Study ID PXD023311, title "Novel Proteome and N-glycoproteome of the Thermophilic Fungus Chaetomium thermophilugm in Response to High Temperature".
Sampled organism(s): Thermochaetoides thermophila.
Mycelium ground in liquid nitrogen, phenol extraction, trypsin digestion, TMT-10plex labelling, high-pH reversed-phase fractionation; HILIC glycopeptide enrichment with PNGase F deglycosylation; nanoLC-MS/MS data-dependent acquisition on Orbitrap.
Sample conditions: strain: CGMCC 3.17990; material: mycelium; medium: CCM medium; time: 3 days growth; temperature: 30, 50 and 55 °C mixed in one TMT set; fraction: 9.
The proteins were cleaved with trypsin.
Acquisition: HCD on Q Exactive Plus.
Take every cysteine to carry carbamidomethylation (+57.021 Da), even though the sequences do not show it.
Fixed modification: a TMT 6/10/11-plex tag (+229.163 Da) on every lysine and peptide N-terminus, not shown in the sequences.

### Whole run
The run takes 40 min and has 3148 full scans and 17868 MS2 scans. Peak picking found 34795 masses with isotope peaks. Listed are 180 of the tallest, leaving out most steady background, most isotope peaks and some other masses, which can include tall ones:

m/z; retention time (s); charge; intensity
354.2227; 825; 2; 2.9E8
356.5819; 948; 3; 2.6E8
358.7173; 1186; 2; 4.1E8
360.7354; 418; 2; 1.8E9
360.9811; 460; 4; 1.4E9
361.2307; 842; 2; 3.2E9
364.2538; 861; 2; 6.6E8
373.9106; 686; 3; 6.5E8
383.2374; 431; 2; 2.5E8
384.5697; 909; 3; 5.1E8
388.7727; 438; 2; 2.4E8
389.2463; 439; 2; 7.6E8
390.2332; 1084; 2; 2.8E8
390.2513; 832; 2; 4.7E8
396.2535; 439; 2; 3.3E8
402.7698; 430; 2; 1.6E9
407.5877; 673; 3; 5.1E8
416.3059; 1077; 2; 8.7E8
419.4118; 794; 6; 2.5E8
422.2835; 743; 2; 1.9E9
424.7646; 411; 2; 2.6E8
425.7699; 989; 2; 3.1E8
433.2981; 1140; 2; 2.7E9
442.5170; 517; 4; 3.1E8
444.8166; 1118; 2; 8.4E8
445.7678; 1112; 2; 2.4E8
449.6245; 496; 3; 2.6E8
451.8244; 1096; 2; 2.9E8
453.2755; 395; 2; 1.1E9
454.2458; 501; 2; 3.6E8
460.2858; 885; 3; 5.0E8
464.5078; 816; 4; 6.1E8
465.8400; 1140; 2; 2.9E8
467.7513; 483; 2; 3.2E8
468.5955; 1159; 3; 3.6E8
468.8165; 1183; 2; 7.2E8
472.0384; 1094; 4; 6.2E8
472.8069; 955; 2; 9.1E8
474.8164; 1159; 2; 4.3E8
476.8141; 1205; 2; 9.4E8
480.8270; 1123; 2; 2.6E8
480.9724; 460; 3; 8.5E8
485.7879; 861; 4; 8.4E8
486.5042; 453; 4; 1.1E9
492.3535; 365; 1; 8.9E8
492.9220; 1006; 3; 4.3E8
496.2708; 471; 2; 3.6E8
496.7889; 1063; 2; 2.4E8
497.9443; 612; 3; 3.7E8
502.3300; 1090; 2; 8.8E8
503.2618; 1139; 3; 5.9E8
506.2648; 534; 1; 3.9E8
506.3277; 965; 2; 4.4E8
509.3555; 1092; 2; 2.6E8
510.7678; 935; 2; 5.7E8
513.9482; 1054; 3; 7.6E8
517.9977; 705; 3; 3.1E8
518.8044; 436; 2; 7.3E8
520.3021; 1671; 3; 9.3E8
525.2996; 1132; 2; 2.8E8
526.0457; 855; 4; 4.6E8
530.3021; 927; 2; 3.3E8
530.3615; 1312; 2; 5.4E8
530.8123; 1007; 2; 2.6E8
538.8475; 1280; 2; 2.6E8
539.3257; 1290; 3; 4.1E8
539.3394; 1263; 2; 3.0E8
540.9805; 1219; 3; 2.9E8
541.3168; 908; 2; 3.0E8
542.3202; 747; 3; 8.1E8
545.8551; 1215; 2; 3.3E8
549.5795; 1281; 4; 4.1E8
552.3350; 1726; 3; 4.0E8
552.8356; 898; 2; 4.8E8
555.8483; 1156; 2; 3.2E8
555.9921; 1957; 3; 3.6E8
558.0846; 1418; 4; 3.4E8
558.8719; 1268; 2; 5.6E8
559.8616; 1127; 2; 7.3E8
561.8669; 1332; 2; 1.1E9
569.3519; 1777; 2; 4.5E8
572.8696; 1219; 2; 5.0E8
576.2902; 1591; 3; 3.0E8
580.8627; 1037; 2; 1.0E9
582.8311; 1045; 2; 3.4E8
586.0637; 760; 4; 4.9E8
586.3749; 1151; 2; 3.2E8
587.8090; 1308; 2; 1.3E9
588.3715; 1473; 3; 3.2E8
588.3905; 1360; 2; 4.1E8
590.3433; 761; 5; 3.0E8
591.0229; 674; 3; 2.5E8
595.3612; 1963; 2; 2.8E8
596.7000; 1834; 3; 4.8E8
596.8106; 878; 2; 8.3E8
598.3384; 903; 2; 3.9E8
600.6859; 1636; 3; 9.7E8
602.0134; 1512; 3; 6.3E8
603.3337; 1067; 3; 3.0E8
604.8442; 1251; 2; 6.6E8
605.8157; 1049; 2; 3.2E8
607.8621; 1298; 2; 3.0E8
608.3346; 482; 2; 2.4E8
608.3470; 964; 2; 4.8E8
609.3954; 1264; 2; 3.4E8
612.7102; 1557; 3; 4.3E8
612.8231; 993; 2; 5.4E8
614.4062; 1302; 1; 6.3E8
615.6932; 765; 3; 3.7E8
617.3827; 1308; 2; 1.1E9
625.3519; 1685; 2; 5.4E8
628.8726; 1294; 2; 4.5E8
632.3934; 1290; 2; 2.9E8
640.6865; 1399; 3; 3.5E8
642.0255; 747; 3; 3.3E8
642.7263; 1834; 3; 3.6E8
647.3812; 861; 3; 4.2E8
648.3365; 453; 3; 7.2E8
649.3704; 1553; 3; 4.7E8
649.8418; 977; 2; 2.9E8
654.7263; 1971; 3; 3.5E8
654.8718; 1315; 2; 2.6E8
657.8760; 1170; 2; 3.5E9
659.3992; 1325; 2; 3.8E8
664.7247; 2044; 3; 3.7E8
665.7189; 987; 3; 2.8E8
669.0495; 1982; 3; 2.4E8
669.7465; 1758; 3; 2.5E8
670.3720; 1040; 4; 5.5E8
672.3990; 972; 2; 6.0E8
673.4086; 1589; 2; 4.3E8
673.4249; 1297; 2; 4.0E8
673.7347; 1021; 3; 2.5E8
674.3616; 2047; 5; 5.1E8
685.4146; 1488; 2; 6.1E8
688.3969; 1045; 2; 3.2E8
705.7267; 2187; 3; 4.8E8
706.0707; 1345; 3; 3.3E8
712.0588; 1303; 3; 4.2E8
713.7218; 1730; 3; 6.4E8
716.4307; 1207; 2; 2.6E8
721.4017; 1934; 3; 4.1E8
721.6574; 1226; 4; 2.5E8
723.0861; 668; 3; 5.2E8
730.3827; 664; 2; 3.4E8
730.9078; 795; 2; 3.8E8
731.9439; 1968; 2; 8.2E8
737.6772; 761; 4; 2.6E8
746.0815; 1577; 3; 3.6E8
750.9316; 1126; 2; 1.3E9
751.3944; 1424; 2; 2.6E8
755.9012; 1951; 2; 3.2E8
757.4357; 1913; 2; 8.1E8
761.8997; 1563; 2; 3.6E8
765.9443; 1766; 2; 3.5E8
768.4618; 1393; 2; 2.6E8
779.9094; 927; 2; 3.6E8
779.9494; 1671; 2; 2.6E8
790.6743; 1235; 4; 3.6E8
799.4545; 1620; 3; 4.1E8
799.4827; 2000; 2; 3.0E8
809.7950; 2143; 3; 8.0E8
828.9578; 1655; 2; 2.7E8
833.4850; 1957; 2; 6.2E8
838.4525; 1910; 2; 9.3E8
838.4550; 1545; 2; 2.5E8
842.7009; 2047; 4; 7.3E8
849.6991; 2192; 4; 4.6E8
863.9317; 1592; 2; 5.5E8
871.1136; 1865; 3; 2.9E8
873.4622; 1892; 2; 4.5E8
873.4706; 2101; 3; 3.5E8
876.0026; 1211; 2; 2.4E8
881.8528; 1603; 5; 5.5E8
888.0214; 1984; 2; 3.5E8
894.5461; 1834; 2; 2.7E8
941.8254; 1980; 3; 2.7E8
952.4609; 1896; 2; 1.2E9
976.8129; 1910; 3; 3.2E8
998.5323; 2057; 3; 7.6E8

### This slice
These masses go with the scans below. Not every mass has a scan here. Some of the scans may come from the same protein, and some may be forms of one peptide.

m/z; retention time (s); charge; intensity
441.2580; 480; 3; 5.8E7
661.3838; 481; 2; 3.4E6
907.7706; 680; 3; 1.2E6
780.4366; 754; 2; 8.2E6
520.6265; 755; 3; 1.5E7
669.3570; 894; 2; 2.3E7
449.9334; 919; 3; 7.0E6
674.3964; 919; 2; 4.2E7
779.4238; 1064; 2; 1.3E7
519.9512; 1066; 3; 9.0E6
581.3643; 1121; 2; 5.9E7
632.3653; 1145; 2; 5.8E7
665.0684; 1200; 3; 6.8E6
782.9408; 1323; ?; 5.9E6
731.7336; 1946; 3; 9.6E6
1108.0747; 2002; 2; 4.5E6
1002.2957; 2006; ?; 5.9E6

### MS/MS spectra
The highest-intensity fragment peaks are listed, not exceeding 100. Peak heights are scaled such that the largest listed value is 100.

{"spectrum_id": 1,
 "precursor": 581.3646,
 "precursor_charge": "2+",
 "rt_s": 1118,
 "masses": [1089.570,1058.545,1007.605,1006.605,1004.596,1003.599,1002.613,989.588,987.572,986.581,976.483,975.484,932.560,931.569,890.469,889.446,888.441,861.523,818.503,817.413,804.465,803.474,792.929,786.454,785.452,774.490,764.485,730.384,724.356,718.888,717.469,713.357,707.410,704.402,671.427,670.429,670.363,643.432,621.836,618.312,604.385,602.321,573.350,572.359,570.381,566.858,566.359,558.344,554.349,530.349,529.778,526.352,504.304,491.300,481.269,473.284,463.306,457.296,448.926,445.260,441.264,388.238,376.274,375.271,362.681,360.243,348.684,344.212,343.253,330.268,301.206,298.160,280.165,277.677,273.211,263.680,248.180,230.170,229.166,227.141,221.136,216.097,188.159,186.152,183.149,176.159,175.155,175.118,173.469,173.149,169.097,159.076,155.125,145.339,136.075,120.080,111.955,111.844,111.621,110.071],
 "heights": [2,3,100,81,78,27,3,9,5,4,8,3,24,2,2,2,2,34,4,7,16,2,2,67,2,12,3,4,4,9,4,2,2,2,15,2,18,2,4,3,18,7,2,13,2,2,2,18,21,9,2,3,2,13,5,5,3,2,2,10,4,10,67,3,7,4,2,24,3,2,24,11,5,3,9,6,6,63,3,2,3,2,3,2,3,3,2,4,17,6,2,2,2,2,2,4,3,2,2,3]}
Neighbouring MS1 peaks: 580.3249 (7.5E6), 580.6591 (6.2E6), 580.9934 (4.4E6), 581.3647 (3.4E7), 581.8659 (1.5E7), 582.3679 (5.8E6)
Call: ASGLLDK
Confidence: 0.99
Annotated peaks: {"376.274": "y1+", "491.300": "y2+", "604.385": "y3+", "717.469": "y4+", "774.490": "y5+", "861.523": "y6+", "301.206": "b1+", "388.238": "b2+", "445.260": "b3+", "558.344": "b4+", "671.427": "b5+", "786.454": "b6+", "273.211": "a1+", "360.243": "a2+", "530.349": "a4+", "643.432": "a5+", "572.359": "precursor-H2O++", "230.170": "intact tag"}
Probable second peptide in the scan: NPLPLSASQEAQVR, charge 3, m/z 580.33; its peaks: y1+ 175.118, b2+ 441.264, y4+ 473.284, b3+ 554.349, y5+ 602.321, y6+ 730.384, b5+ 764.485, y7+ 817.413, y9+ 975.484

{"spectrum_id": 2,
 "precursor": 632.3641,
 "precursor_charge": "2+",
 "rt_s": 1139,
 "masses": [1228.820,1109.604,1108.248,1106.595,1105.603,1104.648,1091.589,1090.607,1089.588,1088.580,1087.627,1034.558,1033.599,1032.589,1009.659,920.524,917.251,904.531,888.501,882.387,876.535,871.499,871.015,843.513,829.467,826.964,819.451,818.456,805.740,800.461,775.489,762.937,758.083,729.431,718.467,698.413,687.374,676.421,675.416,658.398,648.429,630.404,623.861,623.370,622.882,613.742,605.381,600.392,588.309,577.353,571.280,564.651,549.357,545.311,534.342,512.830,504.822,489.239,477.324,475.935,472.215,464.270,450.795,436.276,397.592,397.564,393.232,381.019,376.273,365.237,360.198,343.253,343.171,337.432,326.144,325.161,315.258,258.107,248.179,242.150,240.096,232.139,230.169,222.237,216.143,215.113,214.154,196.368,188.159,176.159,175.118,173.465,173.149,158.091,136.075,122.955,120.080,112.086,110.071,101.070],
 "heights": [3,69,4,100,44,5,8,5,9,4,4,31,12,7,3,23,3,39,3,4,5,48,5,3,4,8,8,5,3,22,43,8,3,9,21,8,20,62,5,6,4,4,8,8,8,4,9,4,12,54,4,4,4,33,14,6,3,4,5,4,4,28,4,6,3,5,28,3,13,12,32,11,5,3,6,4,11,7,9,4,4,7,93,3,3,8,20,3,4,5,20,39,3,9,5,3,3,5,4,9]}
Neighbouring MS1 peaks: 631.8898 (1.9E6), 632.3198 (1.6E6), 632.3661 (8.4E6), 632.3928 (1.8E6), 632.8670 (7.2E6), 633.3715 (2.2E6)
Call: YALVVEQGR
Confidence: 0.99
Annotated peaks: {"175.118": "y1+", "232.139": "y2+", "360.198": "y3+", "489.239": "y4+", "588.309": "y5+", "687.374": "y6+", "800.461": "y7+", "871.499": "y8+", "393.232": "b1+", "464.270": "b2+", "577.353": "b3+", "676.421": "b4+", "775.489": "b5+", "904.531": "b6+", "1032.589": "b7+", "158.091": "y1-NH3+", "215.113": "y2-NH3+", "343.171": "y3-NH3+", "472.215": "y4-NH3+", "571.280": "y5-NH3+", "365.237": "a1+", "436.276": "a2+", "549.357": "a3+", "648.429": "a4+", "876.535": "a6+", "101.070": "imm. Q", "112.086": "imm. R-NH3", "136.075": "imm. Y", "230.169": "intact tag"}

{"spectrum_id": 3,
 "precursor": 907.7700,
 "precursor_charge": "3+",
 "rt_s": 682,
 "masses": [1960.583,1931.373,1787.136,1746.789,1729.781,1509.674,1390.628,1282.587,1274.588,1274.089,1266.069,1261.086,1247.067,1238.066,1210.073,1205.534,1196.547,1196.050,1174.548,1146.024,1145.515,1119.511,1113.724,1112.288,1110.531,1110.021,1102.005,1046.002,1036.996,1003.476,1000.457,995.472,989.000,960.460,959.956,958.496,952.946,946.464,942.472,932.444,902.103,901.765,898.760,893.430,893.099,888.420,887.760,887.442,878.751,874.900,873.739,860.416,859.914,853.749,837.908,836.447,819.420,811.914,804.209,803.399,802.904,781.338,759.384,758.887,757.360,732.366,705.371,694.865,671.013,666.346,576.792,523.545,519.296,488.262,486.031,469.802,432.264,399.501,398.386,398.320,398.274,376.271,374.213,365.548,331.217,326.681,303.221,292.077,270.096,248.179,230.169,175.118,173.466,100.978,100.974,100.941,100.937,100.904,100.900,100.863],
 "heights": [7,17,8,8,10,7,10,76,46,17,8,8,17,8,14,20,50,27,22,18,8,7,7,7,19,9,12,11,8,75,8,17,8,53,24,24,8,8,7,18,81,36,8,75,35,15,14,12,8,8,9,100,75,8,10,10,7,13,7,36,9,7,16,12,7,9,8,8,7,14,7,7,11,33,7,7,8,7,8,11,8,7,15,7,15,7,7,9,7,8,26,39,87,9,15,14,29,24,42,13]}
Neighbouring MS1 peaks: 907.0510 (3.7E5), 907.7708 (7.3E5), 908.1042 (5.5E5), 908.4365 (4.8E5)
Call: TTSWNRPTGTGQSDAEATQQ[Deamidated]AQR
Confidence: 0.60
Competing matches: TTSWNRPTGTGQSDAEATQ[Deamidated]QAQR (0.40)
The doubt is over which residue is modified.
Annotated peaks under the best match: {"175.118": "y1+", "374.213": "y3+", "732.366": "y6+", "803.399": "y7+", "932.444": "y8+", "1003.476": "y9+", "1205.534": "y11+", "1390.628": "y13+", "1746.789": "y17+", "1102.005": "y20++", "1145.515": "y21++", "1196.050": "y22++", "331.217": "b1+", "432.264": "b2+", "519.296": "b3+", "705.371": "b4+", "819.420": "b5+", "488.262": "b6++", "666.346": "b10++", "694.865": "b11++", "758.887": "b12++", "859.914": "b14++", "959.956": "b16++", "995.472": "b17++", "1046.002": "b18++", "1110.021": "b19++", "1174.548": "b20++", "1210.073": "b21++", "1274.089": "b22++", "1000.457": "y19-NH3++", "958.496": "b6-NH3+", "1036.996": "b18-H2O++", "303.221": "a1+", "901.765": "precursor-H2O+++", "902.103": "precursor-NH3+++", "230.169": "intact tag", "759.384": "b12++ isotope", "860.416": "b14++ isotope", "960.460": "b16++ isotope", "1110.531": "b19++ isotope", "1146.024": "y21++ isotope", "1196.547": "y22++ isotope", "1274.588": "b22++ isotope"}

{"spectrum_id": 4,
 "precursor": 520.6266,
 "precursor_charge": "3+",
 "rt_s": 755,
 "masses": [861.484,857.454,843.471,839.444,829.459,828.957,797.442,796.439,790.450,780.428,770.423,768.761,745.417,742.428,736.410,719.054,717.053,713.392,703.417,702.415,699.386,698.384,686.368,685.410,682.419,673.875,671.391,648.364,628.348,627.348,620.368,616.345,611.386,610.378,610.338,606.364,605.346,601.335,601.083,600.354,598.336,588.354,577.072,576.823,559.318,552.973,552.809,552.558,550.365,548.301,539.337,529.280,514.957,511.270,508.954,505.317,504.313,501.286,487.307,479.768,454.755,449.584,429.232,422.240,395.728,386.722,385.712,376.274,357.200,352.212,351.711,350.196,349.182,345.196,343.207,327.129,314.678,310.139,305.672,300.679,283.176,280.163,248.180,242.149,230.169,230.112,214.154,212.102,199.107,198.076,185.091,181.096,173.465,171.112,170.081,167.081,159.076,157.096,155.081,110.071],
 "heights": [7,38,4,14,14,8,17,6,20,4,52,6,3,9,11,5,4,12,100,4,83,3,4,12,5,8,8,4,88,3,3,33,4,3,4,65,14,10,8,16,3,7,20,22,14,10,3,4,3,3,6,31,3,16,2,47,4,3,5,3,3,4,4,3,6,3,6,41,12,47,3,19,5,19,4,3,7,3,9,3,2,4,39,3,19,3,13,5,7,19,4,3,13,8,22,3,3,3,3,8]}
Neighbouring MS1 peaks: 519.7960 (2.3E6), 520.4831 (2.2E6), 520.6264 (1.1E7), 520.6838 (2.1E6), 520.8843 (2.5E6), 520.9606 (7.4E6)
Call: DPSVAASPTEK
Confidence: 0.99
Annotated peaks: {"376.274": "y1+", "505.317": "y2+", "606.364": "y3+", "703.417": "y4+", "352.212": "y4++", "790.450": "y5+", "395.728": "y5++", "861.484": "y6+", "345.196": "b1+", "529.280": "b3+", "628.348": "b4+", "699.386": "b5+", "770.423": "b6+", "857.454": "b7+", "487.307": "y2-H2O+", "588.354": "y3-H2O+", "685.410": "y4-H2O+", "343.207": "y4-H2O++", "386.722": "y5-H2O++", "843.471": "y6-H2O+", "422.240": "y6-H2O++", "511.270": "b3-H2O+", "610.338": "b4-H2O+", "839.444": "b7-H2O+", "501.286": "a3+", "600.354": "a4+", "671.391": "a5+", "742.428": "a6+", "829.459": "a7+", "157.096": "internal PS-CO", "159.076": "internal AS", "167.081": "internal PS-H2O", "171.112": "internal VA", "181.096": "internal PT-H2O", "185.091": "internal PS", "199.107": "internal PT", "212.102": "internal AAS-H2O", "230.112": "internal AAS", "242.149": "internal VAA", "230.169": "intact tag"}

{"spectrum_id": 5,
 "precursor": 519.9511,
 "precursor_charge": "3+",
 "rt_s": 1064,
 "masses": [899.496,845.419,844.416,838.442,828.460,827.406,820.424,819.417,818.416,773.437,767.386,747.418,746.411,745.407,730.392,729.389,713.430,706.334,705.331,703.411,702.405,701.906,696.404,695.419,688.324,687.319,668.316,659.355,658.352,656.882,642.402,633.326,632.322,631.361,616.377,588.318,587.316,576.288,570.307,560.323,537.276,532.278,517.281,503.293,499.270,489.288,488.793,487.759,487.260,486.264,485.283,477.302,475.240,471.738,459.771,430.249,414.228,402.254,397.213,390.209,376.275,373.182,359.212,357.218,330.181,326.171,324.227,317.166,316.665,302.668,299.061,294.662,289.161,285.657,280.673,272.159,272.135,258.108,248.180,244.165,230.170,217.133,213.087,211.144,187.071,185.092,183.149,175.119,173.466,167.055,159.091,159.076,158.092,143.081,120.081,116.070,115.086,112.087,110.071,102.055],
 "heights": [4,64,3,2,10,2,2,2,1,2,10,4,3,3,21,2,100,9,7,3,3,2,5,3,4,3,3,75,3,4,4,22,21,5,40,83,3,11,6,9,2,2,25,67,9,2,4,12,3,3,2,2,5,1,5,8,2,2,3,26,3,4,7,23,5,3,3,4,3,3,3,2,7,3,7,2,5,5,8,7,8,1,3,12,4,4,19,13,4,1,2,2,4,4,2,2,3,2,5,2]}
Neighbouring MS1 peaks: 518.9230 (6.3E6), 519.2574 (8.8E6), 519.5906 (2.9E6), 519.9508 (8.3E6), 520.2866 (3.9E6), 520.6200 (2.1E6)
Call: EASAAADPLLTNR
Confidence: 0.99
Annotated peaks: {"175.119": "y1+", "289.161": "y2+", "390.209": "y3+", "503.293": "y4+", "616.377": "y5+", "713.430": "y6+", "357.218": "y6++", "828.460": "y7+", "899.496": "y8+", "359.212": "b1+", "430.249": "b2+", "517.281": "b3+", "588.318": "b4+", "659.355": "b5+", "730.392": "b6+", "845.419": "b7+", "158.092": "y1-NH3+", "272.135": "y2-NH3+", "373.182": "y3-NH3+", "485.283": "y4-H2O+", "486.264": "y4-NH3+", "695.419": "y6-H2O+", "696.404": "y6-NH3+", "499.270": "b3-H2O+", "570.307": "b4-H2O+", "827.406": "b7-H2O+", "402.254": "a2+", "489.288": "a3+", "560.323": "a4+", "631.361": "a5+", "115.086": "internal AA-CO", "143.081": "internal AA", "159.076": "internal AS", "183.149": "internal PL-CO", "185.092": "internal DP-CO", "187.071": "internal AD", "211.144": "internal PL", "213.087": "internal DP", "258.108": "internal AAD", "324.227": "internal PLL", "326.171": "internal DPL", "102.055": "imm. E", "112.087": "imm. R-NH3", "230.170": "intact tag"}

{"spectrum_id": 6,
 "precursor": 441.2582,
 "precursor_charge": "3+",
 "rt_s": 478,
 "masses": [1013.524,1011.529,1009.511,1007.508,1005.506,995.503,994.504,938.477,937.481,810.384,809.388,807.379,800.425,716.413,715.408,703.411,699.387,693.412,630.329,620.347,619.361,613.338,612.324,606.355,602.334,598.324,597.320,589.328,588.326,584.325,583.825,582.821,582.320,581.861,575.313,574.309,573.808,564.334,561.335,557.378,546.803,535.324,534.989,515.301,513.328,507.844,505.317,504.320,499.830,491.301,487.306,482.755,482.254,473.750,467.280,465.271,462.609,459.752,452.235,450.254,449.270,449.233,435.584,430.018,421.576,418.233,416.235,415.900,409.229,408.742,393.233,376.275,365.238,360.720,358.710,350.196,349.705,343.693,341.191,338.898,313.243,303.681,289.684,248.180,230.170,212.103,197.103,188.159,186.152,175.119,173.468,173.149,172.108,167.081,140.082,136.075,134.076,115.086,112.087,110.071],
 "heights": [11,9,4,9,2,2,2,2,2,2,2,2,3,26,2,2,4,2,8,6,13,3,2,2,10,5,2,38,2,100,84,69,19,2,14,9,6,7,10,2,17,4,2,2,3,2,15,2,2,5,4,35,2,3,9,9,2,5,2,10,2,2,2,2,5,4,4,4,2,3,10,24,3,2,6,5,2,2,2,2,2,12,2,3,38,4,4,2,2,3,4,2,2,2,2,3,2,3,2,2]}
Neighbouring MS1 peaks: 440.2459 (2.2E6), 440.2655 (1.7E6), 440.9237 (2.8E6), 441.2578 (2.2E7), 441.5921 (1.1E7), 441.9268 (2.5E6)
Call: YGRPNEK
Confidence: 0.99
Annotated peaks: {"376.275": "y1+", "505.317": "y2+", "619.361": "y3+", "716.413": "y4+", "358.710": "y4++", "465.271": "y6++", "393.233": "b1+", "450.254": "b2+", "606.355": "b3+", "303.681": "b3++", "703.411": "b4+", "409.229": "b5++", "473.750": "b6++", "487.306": "y2-H2O+", "602.334": "y3-NH3+", "699.387": "y4-NH3+", "349.705": "y4-H2O++", "350.196": "y4-NH3++", "589.328": "b3-NH3+", "343.693": "b4-NH3++", "800.425": "b5-NH3+", "365.238": "a1+", "435.584": "precursor-NH3+++", "112.087": "imm. R-NH3", "136.075": "imm. Y", "230.170": "intact tag"}

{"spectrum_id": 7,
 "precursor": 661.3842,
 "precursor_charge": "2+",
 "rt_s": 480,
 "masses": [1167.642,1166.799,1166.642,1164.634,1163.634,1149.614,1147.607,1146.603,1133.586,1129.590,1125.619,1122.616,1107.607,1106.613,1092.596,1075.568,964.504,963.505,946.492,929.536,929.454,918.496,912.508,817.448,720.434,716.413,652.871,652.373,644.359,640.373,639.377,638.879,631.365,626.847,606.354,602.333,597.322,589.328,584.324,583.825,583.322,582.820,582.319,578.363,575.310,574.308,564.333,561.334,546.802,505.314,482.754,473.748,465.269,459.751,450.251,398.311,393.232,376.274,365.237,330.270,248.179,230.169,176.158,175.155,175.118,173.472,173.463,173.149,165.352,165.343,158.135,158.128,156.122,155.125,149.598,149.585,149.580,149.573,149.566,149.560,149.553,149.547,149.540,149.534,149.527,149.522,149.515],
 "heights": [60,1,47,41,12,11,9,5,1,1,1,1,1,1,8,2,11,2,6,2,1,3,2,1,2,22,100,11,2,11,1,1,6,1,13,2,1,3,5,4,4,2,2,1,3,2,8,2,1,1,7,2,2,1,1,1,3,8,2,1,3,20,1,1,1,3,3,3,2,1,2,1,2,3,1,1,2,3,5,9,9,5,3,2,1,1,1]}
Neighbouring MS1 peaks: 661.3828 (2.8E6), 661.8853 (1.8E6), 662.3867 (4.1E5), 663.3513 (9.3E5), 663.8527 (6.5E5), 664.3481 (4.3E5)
The same neutral mass as scan 6, in a different charge state and at about the same time. Recurring here: that scan's b1+, b2+, b3+, b6++, y1+, y2+, y4+ and y6++.
Call: YGRPNEK
Confidence: 0.95
Annotated peaks: {"376.274": "y1+", "505.314": "y2+", "716.413": "y4+", "929.536": "y6+", "465.269": "y6++", "393.232": "b1+", "450.251": "b2+", "606.354": "b3+", "817.448": "b5+", "946.492": "b6+", "473.748": "b6++", "602.333": "y3-NH3+", "912.508": "y6-NH3+", "589.328": "b3-NH3+", "929.454": "b6-NH3+", "365.237": "a1+", "578.363": "a3+", "918.496": "a6+", "652.373": "precursor-H2O++", "652.871": "precursor-NH3++", "230.169": "intact tag"}

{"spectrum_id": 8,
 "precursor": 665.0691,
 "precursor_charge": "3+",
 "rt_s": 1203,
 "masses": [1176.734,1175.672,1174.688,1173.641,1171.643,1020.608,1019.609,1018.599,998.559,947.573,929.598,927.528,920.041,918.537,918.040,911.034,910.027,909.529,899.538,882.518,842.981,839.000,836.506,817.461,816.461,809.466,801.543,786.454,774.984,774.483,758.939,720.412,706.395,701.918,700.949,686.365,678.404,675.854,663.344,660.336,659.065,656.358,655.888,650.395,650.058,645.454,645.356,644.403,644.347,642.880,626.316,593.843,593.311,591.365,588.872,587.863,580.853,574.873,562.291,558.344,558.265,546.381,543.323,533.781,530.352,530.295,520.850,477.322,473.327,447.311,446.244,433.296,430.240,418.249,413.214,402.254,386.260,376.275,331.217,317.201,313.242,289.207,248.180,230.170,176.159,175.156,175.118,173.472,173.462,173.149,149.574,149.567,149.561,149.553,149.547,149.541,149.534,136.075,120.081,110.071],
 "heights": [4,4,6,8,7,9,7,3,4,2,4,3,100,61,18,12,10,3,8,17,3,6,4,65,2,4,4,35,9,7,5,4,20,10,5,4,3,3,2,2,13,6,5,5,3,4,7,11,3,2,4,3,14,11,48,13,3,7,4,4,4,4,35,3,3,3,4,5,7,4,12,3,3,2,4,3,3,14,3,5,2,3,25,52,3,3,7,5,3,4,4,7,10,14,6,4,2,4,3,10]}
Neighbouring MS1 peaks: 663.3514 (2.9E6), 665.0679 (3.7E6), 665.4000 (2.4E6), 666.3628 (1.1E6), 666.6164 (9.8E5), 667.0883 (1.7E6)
Call: SEFIIKPENTK
Confidence: 0.99
Annotated peaks: {"376.275": "y1+", "477.322": "y2+", "591.365": "y3+", "720.412": "y4+", "817.461": "y5+", "587.863": "y6++", "644.403": "y7++", "700.949": "y8++", "774.483": "y9++", "839.000": "y10++", "317.201": "b1+", "446.244": "b2+", "593.311": "b3+", "706.395": "b4+", "1176.734": "b6+", "588.872": "b6++", "701.918": "b8++", "758.939": "b9++", "809.466": "b10++", "289.207": "a1+", "418.249": "a2+", "678.404": "a4+", "659.065": "precursor-H2O+++", "120.081": "imm. F", "230.170": "intact tag", "774.984": "y9++ isotope"}
Probable second peptide in the scan: TAGVLDIPASR, charge 2, m/z 664.89; its peaks: y1+ 175.118, b2+ 402.254, y4+ 430.240, y5+ 543.323, b4+ 558.344, b6+ 786.454, b7+ 899.538, y9+ 927.528, y10+ 998.559

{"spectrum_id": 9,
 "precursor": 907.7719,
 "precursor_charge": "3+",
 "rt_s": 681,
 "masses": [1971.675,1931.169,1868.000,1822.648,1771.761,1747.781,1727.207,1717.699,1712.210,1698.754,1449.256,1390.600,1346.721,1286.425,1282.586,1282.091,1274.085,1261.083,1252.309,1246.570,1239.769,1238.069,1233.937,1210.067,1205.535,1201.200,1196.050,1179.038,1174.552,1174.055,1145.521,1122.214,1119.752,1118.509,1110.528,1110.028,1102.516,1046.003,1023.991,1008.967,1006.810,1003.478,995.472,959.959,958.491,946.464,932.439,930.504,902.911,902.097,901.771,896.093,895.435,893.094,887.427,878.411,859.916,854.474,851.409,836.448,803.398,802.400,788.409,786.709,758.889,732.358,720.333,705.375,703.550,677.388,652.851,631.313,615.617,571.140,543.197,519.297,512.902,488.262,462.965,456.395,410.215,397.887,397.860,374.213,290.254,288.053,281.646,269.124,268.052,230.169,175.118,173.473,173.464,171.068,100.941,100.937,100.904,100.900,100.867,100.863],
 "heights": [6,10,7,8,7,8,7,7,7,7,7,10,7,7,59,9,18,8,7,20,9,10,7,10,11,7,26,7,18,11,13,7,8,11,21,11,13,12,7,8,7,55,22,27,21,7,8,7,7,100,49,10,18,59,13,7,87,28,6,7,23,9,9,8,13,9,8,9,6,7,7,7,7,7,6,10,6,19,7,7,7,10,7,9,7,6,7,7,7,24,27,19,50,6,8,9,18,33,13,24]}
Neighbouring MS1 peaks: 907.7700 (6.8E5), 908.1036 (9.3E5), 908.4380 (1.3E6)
Call: TTSWNRPTGTGQSDAEATQQ[Deamidated]AQR
Confidence: 0.70
Competing matches: TTSWNRPTGTGQSDAEATQ[Deamidated]QAQR (0.25)
The doubt is over which residue is modified.
Annotated peaks under the best match: {"175.118": "y1+", "374.213": "y3+", "631.313": "y5+", "732.358": "y6+", "803.398": "y7+", "932.439": "y8+", "1003.478": "y9+", "1118.509": "y10+", "1205.535": "y11+", "1008.967": "y19++", "1145.521": "y21++", "1196.050": "y22++", "519.297": "b3+", "705.375": "b4+", "488.262": "b6++", "758.889": "b12++", "802.400": "b13++", "859.916": "b14++", "895.435": "b15++", "959.959": "b16++", "995.472": "b17++", "1046.003": "b18++", "1110.028": "b19++", "1174.552": "b20++", "1210.067": "b21++", "1274.085": "b22++", "958.491": "b6-NH3+", "851.409": "b14-NH3++", "901.771": "precursor-H2O+++", "902.097": "precursor-NH3+++", "230.169": "intact tag", "1110.528": "b19++ isotope"}

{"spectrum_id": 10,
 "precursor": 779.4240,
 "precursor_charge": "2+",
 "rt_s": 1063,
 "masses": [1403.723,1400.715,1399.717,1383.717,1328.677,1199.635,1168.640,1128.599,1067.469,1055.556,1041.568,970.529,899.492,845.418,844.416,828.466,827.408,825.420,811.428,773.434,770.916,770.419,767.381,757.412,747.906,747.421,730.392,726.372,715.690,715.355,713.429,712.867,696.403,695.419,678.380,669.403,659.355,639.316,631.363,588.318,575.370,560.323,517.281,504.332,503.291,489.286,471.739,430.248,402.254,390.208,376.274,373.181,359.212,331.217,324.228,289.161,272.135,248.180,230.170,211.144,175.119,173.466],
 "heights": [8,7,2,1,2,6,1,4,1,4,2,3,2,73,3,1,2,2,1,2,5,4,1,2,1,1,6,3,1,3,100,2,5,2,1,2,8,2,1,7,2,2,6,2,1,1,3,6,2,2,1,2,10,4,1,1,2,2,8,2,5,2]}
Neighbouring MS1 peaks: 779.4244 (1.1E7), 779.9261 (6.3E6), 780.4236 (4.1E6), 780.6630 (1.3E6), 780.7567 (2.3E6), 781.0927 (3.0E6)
The same neutral mass as scan 5, at another charge and at about the same time. Shared peaks include scan 5's b6+, b7+, y1+, y2+, y3+, y4+, y6+ and y8+.
Call: EASAAADPLLTNR
Confidence: 0.99
Annotated peaks: {"175.119": "y1+", "289.161": "y2+", "390.208": "y3+", "503.291": "y4+", "713.429": "y6+", "899.492": "y8+", "970.529": "y9+", "1041.568": "y10+", "1128.599": "y11+", "1199.635": "y12+", "359.212": "b1+", "430.248": "b2+", "517.281": "b3+", "588.318": "b4+", "659.355": "b5+", "730.392": "b6+", "845.418": "b7+", "1055.556": "b9+", "1168.640": "b10+", "1383.717": "b12+", "272.135": "y2-NH3+", "373.181": "y3-NH3+", "695.419": "y6-H2O+", "696.403": "y6-NH3+", "811.428": "y7-NH3+", "827.408": "b7-H2O+", "331.217": "a1+", "402.254": "a2+", "489.286": "a3+", "560.323": "a4+", "631.363": "a5+", "770.419": "precursor-H2O++", "770.916": "precursor-NH3++", "211.144": "internal PL", "324.228": "internal PLL", "230.170": "intact tag"}

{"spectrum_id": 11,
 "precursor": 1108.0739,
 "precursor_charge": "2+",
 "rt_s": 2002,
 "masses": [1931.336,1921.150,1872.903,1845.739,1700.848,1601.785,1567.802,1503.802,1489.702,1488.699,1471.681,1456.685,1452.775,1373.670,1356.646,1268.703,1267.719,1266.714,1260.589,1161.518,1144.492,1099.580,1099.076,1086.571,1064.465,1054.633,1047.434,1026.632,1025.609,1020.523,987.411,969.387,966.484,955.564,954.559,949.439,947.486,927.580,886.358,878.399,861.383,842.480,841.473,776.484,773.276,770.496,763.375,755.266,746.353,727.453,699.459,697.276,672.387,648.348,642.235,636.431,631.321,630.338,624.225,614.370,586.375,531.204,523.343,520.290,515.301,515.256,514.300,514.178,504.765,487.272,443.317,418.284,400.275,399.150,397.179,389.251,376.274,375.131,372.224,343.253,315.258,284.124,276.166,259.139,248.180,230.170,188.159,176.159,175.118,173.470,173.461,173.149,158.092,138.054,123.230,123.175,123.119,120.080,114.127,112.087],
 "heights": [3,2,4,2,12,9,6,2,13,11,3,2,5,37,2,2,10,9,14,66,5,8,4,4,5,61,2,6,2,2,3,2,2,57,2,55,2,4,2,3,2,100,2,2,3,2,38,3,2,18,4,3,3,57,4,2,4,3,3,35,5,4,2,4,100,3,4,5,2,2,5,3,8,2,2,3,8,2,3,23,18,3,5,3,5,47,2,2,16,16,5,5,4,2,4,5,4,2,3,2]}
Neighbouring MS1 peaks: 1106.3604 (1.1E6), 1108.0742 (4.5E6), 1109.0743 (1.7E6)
Call: IGDVIDLVPDADDQMLTR
Confidence: 0.99
Annotated peaks: {"175.118": "y1+", "276.166": "y2+", "389.251": "y3+", "520.290": "y4+", "648.348": "y5+", "763.375": "y6+", "878.399": "y7+", "949.439": "y8+", "1064.465": "y9+", "1161.518": "y10+", "1260.589": "y11+", "1373.670": "y12+", "1488.699": "y13+", "1601.785": "y14+", "1700.848": "y15+", "1872.903": "y17+", "343.253": "b1+", "400.275": "b2+", "515.301": "b3+", "614.370": "b4+", "727.453": "b5+", "842.480": "b6+", "955.564": "b7+", "1054.633": "b8+", "1266.714": "b10+", "1452.775": "b12+", "1567.802": "b13+", "158.092": "y1-NH3+", "259.139": "y2-NH3+", "372.224": "y3-NH3+", "630.338": "y5-H2O+", "631.321": "y5-NH3+", "746.353": "y6-NH3+", "861.383": "y7-NH3+", "1047.434": "y9-NH3+", "1144.492": "y10-NH3+", "1356.646": "y12-NH3+", "1471.681": "y13-NH3+", "315.258": "a1+", "586.375": "a4+", "699.459": "a5+", "1026.632": "a8+", "1099.076": "precursor-H2O++", "284.124": "internal PDA", "375.131": "internal DQM", "399.150": "internal PDAD", "514.178": "internal PDADD", "642.235": "internal PDADDQ", "112.087": "imm. R-NH3", "230.170": "intact tag", "1099.580": "precursor-H2O++ isotope", "1267.719": "b10+ isotope", "1489.702": "y13+ isotope"}

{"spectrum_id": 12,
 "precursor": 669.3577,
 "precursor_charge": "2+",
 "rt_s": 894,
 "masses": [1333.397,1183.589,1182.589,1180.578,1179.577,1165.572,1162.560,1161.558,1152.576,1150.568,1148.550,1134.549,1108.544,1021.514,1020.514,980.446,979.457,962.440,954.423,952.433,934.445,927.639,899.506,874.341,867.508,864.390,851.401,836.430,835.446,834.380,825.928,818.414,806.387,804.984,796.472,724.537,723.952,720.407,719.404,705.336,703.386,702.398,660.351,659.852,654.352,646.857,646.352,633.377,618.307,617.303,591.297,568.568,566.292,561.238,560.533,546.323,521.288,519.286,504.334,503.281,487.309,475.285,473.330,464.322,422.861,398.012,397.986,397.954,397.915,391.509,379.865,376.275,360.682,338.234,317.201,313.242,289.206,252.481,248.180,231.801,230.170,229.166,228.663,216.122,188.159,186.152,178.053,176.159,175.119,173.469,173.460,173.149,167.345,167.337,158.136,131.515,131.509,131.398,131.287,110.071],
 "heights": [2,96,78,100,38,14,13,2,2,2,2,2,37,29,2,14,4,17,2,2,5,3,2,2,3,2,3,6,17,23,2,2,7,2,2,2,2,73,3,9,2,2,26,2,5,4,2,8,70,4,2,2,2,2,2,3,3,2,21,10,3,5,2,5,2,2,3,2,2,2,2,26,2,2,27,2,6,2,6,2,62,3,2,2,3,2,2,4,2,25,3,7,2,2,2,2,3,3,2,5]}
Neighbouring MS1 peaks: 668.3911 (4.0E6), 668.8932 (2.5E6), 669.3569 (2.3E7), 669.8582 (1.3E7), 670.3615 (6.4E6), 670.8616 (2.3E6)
Call: SWDSEQK
Confidence: 0.99
Annotated peaks: {"376.275": "y1+", "504.334": "y2+", "633.377": "y3+", "720.407": "y4+", "1021.514": "y6+", "317.201": "b1+", "503.281": "b2+", "618.307": "b3+", "705.336": "b4+", "834.380": "b5+", "962.440": "b6+", "487.309": "y2-NH3+", "702.398": "y4-H2O+", "703.386": "y4-NH3+", "818.414": "y5-NH3+", "289.206": "a1+", "475.285": "a2+", "806.387": "a5+", "934.445": "a6+", "660.351": "precursor-H2O++", "230.170": "intact tag"}

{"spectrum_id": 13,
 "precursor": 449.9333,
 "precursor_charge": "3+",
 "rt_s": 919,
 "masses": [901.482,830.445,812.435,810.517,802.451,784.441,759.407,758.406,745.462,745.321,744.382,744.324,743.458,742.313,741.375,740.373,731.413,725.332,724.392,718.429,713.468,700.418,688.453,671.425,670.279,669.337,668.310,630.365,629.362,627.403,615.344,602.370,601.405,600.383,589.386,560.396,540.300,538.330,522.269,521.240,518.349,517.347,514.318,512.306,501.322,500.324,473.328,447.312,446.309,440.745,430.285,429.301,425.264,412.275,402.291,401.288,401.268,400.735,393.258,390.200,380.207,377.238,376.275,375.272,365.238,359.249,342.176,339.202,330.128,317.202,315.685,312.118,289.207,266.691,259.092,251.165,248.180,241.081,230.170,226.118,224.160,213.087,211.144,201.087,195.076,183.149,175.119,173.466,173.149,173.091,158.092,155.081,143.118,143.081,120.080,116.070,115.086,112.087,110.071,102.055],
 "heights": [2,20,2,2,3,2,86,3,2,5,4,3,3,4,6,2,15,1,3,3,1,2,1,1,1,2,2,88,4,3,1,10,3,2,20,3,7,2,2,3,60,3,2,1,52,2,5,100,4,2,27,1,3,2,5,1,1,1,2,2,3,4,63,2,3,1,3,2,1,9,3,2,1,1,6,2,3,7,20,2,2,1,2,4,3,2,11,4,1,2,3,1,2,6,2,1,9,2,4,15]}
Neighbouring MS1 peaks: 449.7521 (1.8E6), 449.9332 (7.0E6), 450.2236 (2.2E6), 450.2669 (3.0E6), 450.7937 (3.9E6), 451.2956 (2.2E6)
Call: SIAEEAAAK
Confidence: 0.99
Annotated peaks: {"376.275": "y1+", "447.312": "y2+", "224.160": "y2++", "518.349": "y3+", "589.386": "y4+", "718.429": "y5+", "317.202": "b1+", "430.285": "b2+", "501.322": "b3+", "630.365": "b4+", "759.407": "b5+", "830.445": "b6+", "901.482": "b7+", "359.249": "y1-NH3+", "429.301": "y2-H2O+", "251.165": "y3-NH3++", "700.418": "y5-H2O+", "412.275": "b2-H2O+", "812.435": "b6-H2O+", "289.207": "a1+", "402.291": "a2+", "473.328": "a3+", "602.370": "a4+", "731.413": "a5+", "802.451": "a6+", "115.086": "internal AA-CO", "143.081": "internal AA", "173.091": "internal AE-CO", "201.087": "internal AE", "241.081": "internal EE-H2O", "259.092": "internal EE", "312.118": "internal AEE-H2O", "330.128": "internal AEE", "102.055": "imm. E", "230.170": "intact tag"}

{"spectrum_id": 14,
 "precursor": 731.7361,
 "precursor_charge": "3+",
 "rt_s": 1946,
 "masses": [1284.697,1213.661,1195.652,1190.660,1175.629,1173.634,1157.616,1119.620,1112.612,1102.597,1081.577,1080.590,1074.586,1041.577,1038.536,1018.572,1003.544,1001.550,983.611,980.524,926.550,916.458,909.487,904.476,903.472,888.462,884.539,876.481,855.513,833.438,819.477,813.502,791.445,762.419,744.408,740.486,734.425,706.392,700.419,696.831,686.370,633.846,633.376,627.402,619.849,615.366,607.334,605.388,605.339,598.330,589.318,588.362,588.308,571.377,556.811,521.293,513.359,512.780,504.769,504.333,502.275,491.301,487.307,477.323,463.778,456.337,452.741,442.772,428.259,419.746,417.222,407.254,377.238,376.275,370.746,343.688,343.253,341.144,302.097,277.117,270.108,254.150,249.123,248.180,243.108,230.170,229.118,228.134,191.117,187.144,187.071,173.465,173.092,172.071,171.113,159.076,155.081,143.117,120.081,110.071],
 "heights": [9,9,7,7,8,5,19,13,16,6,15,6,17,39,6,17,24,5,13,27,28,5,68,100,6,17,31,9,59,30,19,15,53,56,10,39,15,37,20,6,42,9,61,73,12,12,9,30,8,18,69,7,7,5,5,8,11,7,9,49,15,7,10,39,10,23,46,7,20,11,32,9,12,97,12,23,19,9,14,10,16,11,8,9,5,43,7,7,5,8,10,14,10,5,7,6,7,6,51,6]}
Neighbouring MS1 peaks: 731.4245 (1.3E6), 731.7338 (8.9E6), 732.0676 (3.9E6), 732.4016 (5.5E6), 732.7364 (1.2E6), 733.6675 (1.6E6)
Call: FPDPFAVATINGEQTK
Confidence: 0.99
Annotated peaks: {"376.275": "y1+", "477.323": "y2+", "605.388": "y3+", "734.425": "y4+", "791.445": "y5+", "1018.572": "y7+", "1119.620": "y8+", "1190.660": "y9+", "377.238": "b1+", "589.318": "b3+", "686.370": "b4+", "833.438": "b5+", "904.476": "b6+", "1003.544": "b7+", "1074.586": "b8+", "1175.629": "b9+", "888.462": "y6-NH3+", "1001.550": "y7-NH3+", "1102.597": "y8-NH3+", "1173.634": "y9-NH3+", "1157.616": "b9-H2O+", "876.481": "a6+", "120.081": "imm. F", "230.170": "intact tag"}

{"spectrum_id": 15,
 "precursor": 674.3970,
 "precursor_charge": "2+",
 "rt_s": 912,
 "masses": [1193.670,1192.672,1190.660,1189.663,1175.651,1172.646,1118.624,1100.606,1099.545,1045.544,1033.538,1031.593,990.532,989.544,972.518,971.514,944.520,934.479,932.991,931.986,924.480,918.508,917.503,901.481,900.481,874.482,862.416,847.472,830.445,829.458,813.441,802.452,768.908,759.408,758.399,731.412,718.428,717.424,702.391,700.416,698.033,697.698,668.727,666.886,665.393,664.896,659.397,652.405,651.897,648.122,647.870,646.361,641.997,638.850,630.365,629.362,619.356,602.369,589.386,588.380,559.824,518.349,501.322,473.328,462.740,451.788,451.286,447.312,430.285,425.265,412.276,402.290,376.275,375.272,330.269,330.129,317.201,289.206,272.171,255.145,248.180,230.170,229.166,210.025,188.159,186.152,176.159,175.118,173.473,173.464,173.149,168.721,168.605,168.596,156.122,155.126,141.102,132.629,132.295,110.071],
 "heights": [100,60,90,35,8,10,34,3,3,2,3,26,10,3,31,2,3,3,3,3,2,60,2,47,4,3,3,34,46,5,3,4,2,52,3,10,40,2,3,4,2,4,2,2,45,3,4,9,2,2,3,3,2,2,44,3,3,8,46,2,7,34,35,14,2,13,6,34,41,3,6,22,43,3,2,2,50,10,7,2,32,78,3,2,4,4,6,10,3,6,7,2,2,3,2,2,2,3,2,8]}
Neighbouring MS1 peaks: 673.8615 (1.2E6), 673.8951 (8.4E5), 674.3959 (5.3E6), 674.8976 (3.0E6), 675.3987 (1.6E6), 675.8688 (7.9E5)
The same neutral mass as scan 13, at another charge and at about the same time. The peaks in common include that scan's b5+, b6+, b7+, y1+, y2+, y3+, y4+ and y5+.
Call: SIAEEAAAK
Confidence: 0.99
Annotated peaks: {"376.275": "y1+", "447.312": "y2+", "518.349": "y3+", "589.386": "y4+", "718.428": "y5+", "847.472": "y6+", "918.508": "y7+", "1031.593": "y8+", "317.201": "b1+", "430.285": "b2+", "501.322": "b3+", "630.365": "b4+", "759.408": "b5+", "830.445": "b6+", "901.481": "b7+", "972.518": "b8+", "700.416": "y5-H2O+", "829.458": "y6-H2O+", "412.276": "b2-H2O+", "289.206": "a1+", "402.290": "a2+", "473.328": "a3+", "602.369": "a4+", "731.412": "a5+", "802.452": "a6+", "944.520": "a8+", "665.393": "precursor-H2O++", "330.129": "internal AEE", "230.170": "intact tag"}

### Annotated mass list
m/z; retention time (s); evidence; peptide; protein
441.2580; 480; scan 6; YGRPNEK; CBF5
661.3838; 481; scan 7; YGRPNEK; CBF5
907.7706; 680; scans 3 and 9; TTSWNRPTGTGQSDAEATQQ[Deamidated]AQR (site uncertain); RSP5
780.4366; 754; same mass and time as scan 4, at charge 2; DPSVAASPTEK; Peroxisomal membrane protein PEX14 (G0S8W7)
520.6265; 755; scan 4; DPSVAASPTEK; Peroxisomal membrane protein PEX14 (G0S8W7)
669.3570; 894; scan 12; SWDSEQK; RSP5
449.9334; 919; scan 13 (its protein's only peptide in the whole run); SIAEEAAAK; Thioredoxin-like protein (G0SCN4) (rests on one peptide)
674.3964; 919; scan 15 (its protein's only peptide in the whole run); SIAEEAAAK; Thioredoxin-like protein (G0SCN4) (rests on one peptide)
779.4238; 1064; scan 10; EASAAADPLLTNR; Peroxisomal membrane protein PEX14 (G0S8W7)
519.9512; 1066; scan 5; EASAAADPLLTNR; Peroxisomal membrane protein PEX14 (G0S8W7)
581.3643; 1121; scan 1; ASGLLDK; CBF5
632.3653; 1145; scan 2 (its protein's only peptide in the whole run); YALVVEQGR; Redoxin domain-containing protein (G0S2K2) (rests on one peptide)
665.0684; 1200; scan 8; SEFIIKPENTK; CBF5
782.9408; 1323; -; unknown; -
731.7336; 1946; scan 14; FPDPFAVATINGEQTK; RSP5
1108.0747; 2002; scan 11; IGDVIDLVPDADDQMLTR; RSP5
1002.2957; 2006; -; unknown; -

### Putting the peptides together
- Scans 1, 6, 7 and 8: 3 peptides of H/ACA ribonucleoprotein complex subunit CBF5 (CBF5, G0SGK0, Chaetomium thermophilum). These scans cover residues 14-24 and 377-390 of its 483 residues.
- Scans 3, 9, 11, 12 and 14: 4 peptides of E3 ubiquitin-protein ligase RSP5 (RSP5, G0S9J5, Chaetomium thermophilum). These scans cover residues 34-49, 101-118, 272-294 and 735-741 of its 820 residues.
- Scans 4, 5 and 10: 2 peptides of Peroxisomal membrane protein PEX14 (CTHT_0043690, G0S8W7, Chaetomium thermophilum). These scans cover residues 17-27 and 300-312 of its 392 residues.